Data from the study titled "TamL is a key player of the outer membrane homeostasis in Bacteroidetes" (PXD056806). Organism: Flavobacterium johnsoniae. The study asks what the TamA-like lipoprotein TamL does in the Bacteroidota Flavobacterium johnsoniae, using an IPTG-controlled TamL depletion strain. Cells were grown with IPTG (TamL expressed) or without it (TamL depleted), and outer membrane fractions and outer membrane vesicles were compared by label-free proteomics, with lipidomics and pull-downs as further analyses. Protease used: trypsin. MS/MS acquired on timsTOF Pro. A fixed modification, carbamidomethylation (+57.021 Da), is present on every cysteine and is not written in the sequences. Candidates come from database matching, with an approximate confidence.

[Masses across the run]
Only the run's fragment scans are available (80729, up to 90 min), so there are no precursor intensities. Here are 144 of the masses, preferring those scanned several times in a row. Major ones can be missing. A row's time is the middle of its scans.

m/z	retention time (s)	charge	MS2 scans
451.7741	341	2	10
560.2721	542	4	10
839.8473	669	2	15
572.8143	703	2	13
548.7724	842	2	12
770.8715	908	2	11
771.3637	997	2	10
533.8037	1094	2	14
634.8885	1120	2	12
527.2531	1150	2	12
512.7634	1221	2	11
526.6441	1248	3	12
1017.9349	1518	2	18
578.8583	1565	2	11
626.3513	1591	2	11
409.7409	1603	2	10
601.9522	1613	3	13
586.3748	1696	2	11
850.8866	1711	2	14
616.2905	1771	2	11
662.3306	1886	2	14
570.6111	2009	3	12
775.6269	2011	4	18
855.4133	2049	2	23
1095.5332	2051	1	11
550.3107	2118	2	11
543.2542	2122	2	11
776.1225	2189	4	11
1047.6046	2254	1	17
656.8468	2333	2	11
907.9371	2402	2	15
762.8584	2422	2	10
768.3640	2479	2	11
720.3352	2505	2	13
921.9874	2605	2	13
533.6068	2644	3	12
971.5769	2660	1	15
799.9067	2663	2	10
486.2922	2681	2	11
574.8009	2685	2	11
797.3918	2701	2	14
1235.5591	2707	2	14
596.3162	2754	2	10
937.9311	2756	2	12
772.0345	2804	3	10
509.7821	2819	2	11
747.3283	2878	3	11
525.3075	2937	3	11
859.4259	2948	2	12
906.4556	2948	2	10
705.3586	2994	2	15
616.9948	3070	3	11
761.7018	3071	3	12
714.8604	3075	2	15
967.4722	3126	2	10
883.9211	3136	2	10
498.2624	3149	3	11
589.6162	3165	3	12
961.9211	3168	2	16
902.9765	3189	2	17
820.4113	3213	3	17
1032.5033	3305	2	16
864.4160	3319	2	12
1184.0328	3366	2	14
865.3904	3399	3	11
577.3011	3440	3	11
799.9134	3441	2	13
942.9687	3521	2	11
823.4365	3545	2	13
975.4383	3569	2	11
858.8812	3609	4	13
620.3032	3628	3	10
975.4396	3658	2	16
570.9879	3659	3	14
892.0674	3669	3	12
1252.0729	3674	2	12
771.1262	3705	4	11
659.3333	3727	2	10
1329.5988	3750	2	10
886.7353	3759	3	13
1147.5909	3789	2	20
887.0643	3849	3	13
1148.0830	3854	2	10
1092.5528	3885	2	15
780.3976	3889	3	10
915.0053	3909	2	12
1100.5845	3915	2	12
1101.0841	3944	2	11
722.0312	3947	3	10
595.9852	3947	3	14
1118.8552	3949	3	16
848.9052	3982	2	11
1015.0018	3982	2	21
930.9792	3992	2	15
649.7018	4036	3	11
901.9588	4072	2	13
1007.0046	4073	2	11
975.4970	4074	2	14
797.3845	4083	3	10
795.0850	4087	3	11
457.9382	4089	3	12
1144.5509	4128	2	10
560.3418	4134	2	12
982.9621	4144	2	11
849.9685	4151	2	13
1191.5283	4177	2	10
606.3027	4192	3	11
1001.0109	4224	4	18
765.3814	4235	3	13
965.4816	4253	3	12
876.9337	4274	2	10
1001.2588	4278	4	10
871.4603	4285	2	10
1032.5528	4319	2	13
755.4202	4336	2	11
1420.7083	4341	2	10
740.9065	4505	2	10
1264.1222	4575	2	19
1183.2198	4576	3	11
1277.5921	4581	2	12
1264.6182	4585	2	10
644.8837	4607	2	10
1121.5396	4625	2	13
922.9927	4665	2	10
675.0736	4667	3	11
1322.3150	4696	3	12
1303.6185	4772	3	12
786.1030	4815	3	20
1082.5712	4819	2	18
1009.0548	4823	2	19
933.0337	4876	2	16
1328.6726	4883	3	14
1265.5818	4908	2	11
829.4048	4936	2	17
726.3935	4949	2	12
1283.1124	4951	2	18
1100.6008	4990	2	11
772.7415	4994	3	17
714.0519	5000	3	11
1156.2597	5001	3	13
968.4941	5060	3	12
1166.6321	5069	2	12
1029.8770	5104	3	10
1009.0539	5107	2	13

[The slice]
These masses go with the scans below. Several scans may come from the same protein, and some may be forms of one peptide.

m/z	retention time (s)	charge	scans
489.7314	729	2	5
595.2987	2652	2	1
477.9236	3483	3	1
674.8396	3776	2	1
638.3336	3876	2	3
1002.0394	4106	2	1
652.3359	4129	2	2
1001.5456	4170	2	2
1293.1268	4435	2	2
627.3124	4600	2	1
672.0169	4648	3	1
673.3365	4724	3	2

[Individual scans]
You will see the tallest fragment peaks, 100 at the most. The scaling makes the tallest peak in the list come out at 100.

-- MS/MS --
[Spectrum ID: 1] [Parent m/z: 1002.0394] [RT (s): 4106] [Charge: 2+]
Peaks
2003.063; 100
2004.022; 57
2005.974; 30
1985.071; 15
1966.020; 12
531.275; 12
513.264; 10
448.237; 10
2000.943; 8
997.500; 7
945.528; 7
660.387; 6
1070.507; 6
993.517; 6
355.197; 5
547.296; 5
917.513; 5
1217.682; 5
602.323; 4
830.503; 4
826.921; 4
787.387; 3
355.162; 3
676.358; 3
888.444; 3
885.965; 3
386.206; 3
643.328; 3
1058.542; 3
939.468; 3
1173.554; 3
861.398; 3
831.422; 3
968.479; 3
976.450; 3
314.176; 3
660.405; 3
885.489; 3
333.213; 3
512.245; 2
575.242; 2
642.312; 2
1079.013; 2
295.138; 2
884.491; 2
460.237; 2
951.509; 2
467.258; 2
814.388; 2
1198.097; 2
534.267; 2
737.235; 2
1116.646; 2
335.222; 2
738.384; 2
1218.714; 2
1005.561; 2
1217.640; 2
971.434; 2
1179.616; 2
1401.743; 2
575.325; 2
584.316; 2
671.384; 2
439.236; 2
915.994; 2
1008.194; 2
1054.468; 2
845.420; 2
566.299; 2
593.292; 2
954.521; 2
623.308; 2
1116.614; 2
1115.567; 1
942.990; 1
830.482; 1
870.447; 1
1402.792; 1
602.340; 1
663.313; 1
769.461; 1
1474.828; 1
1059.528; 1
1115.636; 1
Fragment annotation:
- 333.213: y3
- 448.237: y4
- 513.264: b6-18
- 531.275: b6
- 602.323: b7
- 660.387: y6
- 787.387: b9
- 830.503: y8
- 870.447: b10-18
- 888.444: b10
- 915.994: y19^2
- 942.990: y20-17^2
- 945.528: y9
- 951.509: y20^2
- 993.517: parent-17^2
- 1058.542: b12
- 1115.636: y11
- 1173.554: b13
- 1401.743: y14
- 2003.063: parent
First choice: TAGTSLAGQTIGN(+0.98)GIIVDVSK - 99%

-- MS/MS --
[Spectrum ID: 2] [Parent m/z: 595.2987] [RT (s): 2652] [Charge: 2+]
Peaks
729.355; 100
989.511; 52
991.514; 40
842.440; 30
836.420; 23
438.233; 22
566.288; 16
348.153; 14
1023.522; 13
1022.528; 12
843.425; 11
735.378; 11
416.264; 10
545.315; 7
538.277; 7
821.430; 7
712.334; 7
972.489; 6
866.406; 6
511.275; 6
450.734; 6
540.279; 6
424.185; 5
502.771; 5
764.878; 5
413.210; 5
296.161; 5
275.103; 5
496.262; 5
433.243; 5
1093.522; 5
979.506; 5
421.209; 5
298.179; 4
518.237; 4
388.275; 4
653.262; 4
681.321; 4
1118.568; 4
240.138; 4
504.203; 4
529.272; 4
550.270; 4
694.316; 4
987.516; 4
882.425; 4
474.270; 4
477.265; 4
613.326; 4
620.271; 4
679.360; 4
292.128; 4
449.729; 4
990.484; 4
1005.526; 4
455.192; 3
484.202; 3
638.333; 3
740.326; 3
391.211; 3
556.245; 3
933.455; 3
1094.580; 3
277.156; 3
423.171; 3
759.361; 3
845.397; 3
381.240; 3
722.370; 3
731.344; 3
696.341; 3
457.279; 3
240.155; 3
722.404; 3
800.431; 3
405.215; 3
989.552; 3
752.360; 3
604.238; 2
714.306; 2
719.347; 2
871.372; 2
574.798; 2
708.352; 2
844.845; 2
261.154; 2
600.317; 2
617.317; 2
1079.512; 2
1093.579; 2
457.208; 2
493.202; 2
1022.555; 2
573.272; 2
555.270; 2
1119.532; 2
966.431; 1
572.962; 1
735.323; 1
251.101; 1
Fragment annotation:
- 348.153: b3
- 405.215: internal LYQ
- 413.210: y6-17^2
- 421.209: y3-17
- 438.233: y3
- 455.192: internal YQY
- 566.288: y4
- 712.334: y5-17
- 729.355: y5
- 735.323: b6-17
- 752.360: b6
- 842.440: y6
- 972.489: y7-17
- 989.511: y7
- 1118.568: y8
First choice: AEFLYQYQK - 99%

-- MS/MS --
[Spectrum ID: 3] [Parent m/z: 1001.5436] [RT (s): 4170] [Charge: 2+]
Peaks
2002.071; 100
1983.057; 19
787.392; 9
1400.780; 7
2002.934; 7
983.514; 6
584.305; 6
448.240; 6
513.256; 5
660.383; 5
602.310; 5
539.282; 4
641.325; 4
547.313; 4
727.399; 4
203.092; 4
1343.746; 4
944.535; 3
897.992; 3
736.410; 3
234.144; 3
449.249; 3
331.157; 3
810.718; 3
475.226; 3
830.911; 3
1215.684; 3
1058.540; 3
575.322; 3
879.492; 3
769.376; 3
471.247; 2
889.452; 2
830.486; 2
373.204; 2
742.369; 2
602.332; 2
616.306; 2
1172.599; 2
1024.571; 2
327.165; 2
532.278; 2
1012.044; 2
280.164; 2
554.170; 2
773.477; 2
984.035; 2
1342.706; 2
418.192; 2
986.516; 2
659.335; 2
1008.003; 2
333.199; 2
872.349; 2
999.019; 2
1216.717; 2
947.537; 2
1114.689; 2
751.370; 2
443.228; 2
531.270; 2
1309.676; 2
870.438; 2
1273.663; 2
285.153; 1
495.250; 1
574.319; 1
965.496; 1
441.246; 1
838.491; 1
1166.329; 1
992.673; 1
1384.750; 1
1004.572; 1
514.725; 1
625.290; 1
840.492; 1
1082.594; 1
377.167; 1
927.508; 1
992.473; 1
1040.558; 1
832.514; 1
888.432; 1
Against scan 1, the neutral mass is about 0.99 Da lighter. The peaks in common include that scan's b6, b7, b9, b10, b12, y4, y6 and y8. Moved by the same mass: that scan's y9 to 944.535, y14 to 1400.780.
Fragment annotation:
- 234.144: y2
- 285.153: internal IGN
- 331.157: b4
- 373.204: internal TSLA
- 418.192: b5
- 448.240: y4
- 531.270: b6
- 547.313: y5
- 574.319: a7
- 584.305: b7-18
- 602.310: b7
- 641.325: b8-18
- 659.335: b8
- 660.383: y6
- 727.399: y15-18^2
- 736.410: y15^2
- 769.376: b9-18
- 773.477: y7
- 787.392: b9
- 830.486: y8
- 870.438: b10-18
- 888.432: b10
- 927.508: y9-17
- 944.535: y9
- 983.514: b11-18
- 1058.540: b12
- 1172.599: b13
- 1215.684: y12
- 1342.706: b15
- 1343.746: y13
- 1400.780: y14
- 2002.071: parent
First choice: TAGTSLAGQTIGNGIIVDVSK - 99%

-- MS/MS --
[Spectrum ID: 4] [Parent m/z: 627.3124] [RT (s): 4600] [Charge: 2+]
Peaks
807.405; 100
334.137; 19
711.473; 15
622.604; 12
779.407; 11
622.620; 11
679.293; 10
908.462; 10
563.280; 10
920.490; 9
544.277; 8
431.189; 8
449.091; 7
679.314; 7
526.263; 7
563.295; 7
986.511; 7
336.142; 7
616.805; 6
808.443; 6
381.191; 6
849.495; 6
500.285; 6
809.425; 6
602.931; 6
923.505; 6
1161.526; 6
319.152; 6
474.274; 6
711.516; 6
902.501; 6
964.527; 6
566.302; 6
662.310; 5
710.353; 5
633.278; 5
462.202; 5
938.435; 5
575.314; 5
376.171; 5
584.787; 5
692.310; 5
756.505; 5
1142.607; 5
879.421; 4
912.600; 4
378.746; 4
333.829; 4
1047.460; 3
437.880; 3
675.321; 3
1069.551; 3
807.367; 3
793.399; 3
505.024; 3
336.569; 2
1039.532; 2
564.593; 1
Fragment annotation:
- 334.137: b3
- 376.171: internal PFM
- 526.263: b5-18
- 544.277: b5
- 563.280: y5
- 710.353: y6
- 807.405: y7
- 920.490: y8
First choice: GEFLPFMIGDK - 45%; GEFIPFMIGDK - 45%

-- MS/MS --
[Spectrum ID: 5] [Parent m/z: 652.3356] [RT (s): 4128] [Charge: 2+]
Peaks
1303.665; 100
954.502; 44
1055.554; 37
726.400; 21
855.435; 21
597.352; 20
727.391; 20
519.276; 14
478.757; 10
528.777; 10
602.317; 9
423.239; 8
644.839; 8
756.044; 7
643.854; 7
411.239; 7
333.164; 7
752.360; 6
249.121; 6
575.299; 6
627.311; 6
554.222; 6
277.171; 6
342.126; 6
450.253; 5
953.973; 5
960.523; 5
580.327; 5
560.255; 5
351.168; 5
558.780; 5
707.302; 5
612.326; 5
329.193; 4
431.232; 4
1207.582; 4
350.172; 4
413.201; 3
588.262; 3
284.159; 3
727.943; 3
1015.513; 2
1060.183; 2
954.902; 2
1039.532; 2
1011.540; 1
Fragment annotation:
- 249.121: b2
- 350.172: b3
- 423.239: internal FFK
- 431.232: b4-18
- 519.276: y8-18^2
- 580.327: y4-17
- 597.352: y4
- 726.400: y5
- 855.435: y6
- 954.502: y7
- 1055.554: y8
- 1303.665: parent
First choice: TFTVEEFFKR - 99%

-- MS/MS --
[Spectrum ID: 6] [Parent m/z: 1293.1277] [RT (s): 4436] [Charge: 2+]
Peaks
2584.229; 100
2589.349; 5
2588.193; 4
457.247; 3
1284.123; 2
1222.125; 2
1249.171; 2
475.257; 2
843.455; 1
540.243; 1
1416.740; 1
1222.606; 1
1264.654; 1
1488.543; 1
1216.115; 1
Fragment annotation: none
First choice: unidentified

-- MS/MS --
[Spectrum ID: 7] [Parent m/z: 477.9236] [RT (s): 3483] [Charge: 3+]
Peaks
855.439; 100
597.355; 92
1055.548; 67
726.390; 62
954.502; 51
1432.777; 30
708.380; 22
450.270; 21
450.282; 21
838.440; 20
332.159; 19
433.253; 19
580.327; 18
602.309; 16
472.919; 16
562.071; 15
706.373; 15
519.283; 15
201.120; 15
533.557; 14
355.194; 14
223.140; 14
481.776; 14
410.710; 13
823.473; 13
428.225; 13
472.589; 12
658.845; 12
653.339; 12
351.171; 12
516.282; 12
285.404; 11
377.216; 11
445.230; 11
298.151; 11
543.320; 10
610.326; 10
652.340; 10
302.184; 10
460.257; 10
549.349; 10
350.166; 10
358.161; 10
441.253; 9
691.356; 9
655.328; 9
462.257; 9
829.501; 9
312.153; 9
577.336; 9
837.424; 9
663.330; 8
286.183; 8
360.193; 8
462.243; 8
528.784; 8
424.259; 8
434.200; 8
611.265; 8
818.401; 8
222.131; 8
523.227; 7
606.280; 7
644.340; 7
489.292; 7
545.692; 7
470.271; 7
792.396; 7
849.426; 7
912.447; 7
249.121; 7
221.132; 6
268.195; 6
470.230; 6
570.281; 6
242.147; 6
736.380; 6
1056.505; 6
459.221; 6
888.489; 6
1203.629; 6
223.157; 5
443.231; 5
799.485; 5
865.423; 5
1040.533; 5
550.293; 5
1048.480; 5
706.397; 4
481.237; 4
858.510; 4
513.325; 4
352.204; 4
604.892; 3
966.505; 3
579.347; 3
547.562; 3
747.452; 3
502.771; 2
Against scan 5, this peptide measures about 128.09 Da heavier. The peaks in common include that scan's y4, y5, y6, y7 and y8. Moved by the same mass: that scan's b2 to 377.216 (b3 here).
Fragment annotation:
- 286.183: y2-17
- 358.161: internal VEE
- 360.193: b3-17
- 377.216: b3
- 428.225: y6^2
- 433.253: y3-17
- 450.282: y3
- 460.257: b4-18
- 519.283: y8-18^2
- 577.336: b5
- 580.327: y4-17
- 597.355: y4
- 652.340: y10^2
- 706.373: b6
- 708.380: y5-18
- 726.390: y5
- 818.401: b7-17
- 837.424: y6-18
- 855.439: y6
- 954.502: y7
- 1055.548: y8
First choice: KTFTVEEFFKR - 99%

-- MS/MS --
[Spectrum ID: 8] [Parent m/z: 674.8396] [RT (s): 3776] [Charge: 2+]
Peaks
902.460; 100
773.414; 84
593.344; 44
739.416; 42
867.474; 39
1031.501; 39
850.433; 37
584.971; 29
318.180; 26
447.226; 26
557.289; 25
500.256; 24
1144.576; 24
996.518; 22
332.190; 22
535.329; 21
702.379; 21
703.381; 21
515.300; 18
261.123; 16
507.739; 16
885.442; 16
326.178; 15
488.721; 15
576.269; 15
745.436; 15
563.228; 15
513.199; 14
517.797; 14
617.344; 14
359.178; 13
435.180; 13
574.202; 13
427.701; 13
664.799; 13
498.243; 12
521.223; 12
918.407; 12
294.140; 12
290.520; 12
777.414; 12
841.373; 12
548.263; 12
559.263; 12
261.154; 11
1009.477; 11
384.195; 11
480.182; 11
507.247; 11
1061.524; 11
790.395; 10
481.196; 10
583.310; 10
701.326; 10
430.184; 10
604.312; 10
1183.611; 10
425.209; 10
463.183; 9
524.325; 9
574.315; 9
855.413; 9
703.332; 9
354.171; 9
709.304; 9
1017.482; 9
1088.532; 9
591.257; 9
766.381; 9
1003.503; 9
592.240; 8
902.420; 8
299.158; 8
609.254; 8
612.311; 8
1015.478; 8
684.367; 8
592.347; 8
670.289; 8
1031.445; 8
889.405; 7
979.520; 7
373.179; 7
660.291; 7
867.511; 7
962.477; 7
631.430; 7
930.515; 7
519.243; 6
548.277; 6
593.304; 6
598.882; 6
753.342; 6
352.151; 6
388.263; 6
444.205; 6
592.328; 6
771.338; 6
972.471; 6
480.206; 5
Fragment annotation:
- 261.154: y2
- 318.180: b3
- 332.190: y3
- 447.226: b4
- 507.247: y9-18^2
- 507.739: y9-17^2
- 519.243: internal FLEE
- 557.289: y5-17
- 574.315: y5
- 576.269: b5
- 684.367: y6-18
- 702.379: y6
- 773.414: y7
- 885.442: y8-17
- 902.460: y8
- 1017.482: b9
- 1031.501: y9
- 1088.532: b10
- 1144.576: y10
First choice: GFLEEAQEIANK - 99%

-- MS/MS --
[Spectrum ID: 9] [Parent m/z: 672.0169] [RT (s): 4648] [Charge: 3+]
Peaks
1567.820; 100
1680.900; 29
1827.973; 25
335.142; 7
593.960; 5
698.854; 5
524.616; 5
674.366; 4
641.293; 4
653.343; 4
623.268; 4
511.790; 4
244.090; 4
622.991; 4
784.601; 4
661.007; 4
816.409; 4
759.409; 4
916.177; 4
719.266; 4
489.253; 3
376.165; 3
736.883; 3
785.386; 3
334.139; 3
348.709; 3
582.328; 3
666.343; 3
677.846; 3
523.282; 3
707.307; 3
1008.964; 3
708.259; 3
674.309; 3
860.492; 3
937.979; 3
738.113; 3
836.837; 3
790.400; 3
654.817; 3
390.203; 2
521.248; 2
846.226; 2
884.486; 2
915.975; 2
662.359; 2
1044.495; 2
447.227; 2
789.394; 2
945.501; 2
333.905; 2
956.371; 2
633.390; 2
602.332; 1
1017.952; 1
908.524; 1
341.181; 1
Fragment annotation:
- 334.139: b3
- 390.203: internal EFL
- 447.227: b4
- 489.253: internal LPFM
- 653.343: y11-18^2
- 662.359: y11^2
- 666.343: parent-17^3
- 1567.820: y13
- 1680.900: y14
- 1827.973: y15
First choice: GEFLPFMIGDKNYELLK - 45%; GEFIPFMIGDKNYELLK - 45%

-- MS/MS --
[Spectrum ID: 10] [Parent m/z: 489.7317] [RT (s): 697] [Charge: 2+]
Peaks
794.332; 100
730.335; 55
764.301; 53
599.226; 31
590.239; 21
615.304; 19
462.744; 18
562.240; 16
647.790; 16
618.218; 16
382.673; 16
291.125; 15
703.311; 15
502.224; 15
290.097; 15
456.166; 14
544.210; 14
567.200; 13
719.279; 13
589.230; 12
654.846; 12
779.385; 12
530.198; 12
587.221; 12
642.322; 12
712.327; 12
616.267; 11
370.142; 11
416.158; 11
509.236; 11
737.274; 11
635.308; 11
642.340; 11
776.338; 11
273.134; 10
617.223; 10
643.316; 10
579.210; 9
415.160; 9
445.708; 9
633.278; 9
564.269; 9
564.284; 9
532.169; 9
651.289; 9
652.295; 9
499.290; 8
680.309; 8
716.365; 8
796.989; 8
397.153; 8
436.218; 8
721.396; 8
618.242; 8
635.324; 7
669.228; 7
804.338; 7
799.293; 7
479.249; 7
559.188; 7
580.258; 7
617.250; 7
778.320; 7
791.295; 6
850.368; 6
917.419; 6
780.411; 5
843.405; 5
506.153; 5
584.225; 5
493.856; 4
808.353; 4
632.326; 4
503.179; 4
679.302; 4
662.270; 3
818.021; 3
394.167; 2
Fragment annotation: none
First choice: unidentified

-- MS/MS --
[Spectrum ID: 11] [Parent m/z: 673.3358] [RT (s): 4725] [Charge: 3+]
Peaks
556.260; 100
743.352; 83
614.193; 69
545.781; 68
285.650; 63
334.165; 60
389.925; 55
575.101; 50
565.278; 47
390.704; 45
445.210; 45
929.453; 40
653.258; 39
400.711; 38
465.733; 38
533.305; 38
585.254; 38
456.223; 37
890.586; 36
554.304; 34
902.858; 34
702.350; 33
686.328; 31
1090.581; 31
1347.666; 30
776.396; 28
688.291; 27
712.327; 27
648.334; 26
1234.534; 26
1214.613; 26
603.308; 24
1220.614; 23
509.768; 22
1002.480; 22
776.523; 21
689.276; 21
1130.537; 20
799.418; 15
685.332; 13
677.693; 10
Fragment annotation:
- 334.165: b6-18^2
- 390.704: b7-18^2
- 445.210: internal IMAE
- 456.223: b8-18^2
- 509.768: y8^2
- 533.305: y4
- 556.260: b10-18^2
- 565.278: b10^2
- 648.334: y5
- 685.332: b6
- 702.350: y12-17^2
- 743.352: b13^2
- 776.396: y6
- 929.453: b8
- 1220.614: y10
First choice: SREPQSIMAEIQDLWSK - 99%

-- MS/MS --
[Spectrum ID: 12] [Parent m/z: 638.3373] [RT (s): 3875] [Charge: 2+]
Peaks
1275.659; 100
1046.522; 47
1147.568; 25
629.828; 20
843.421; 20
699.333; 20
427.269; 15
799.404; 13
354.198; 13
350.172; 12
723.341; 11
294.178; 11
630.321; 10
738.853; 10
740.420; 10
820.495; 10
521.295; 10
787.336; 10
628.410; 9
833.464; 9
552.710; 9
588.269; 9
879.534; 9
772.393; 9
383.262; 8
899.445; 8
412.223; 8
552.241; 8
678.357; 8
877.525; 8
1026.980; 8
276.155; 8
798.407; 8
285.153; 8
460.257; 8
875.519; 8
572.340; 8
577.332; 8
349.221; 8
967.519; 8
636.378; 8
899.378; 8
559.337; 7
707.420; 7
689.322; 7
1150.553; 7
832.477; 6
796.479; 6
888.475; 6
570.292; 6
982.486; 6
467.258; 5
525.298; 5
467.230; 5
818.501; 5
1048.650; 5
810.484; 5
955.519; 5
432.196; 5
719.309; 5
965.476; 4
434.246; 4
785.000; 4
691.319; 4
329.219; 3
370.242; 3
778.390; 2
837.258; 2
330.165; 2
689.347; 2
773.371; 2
Against scan 7, the neutral mass is about 156.09 Da lighter. Shared peaks include that scan's b5. Shifted by that mass, divided by the ion's charge: scan 7's y5 to 570.292 (y4 here), y6^2 to 350.172 (y5^2 here), y7 to 798.407 (y6 here), y8 to 899.445 (y7 here).
Fragment annotation:
- 294.178: y2
- 330.165: internal TVE
- 349.221: a3
- 350.172: y5^2
- 460.257: b4-18
- 570.292: y4
- 577.332: b5
- 629.828: parent-17^2
- 689.347: b6-17
- 699.333: y5
- 798.407: y6
- 899.445: y7
- 965.476: b8-17
- 982.486: b8
- 1046.522: y8
- 1147.568: y9
- 1275.659: parent
First choice: KTFTVEEFFK - 99%

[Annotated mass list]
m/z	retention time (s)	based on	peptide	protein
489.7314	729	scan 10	no label	-
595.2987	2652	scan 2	AEFLYQYQK	D-lactate dehydrogenase (Cytochrome) (A5FAF2)
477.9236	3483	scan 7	KTFTVEEFFKR	D-lactate dehydrogenase (Cytochrome) (A5FAF2)
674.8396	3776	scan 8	GFLEEAQEIANK	D-lactate dehydrogenase (Cytochrome) (A5FAF2)
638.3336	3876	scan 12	KTFTVEEFFK	D-lactate dehydrogenase (Cytochrome) (A5FAF2)
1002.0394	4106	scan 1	TAGTSLAGQTIGN(+0.98)GIIVDVSK	D-lactate dehydrogenase (Cytochrome) (A5FAF2)
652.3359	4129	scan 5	TFTVEEFFKR	D-lactate dehydrogenase (Cytochrome) (A5FAF2)
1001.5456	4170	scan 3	TAGTSLAGQTIGNGIIVDVSK	D-lactate dehydrogenase (Cytochrome) (A5FAF2)
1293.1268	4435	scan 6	no label	-
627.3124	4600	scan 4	GEFLPFMIGDK (I or L uncertain)	D-lactate dehydrogenase (Cytochrome) (A5FAF2)
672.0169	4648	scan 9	GEFLPFMIGDKNYELLK (I or L uncertain)	D-lactate dehydrogenase (Cytochrome) (A5FAF2)
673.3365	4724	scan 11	SREPQSIMAEIQDLWSK	miaB

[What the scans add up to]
- Scans 1, 2, 3, 4, 5, 7, 8, 9 and 12: 8 peptides of D-lactate dehydrogenase (Cytochrome) (Fjoh_4811, A5FAF2). These scans cover residues 69-89, 492-508, 648-656, 780-791 and 837-847 of its 971 residues.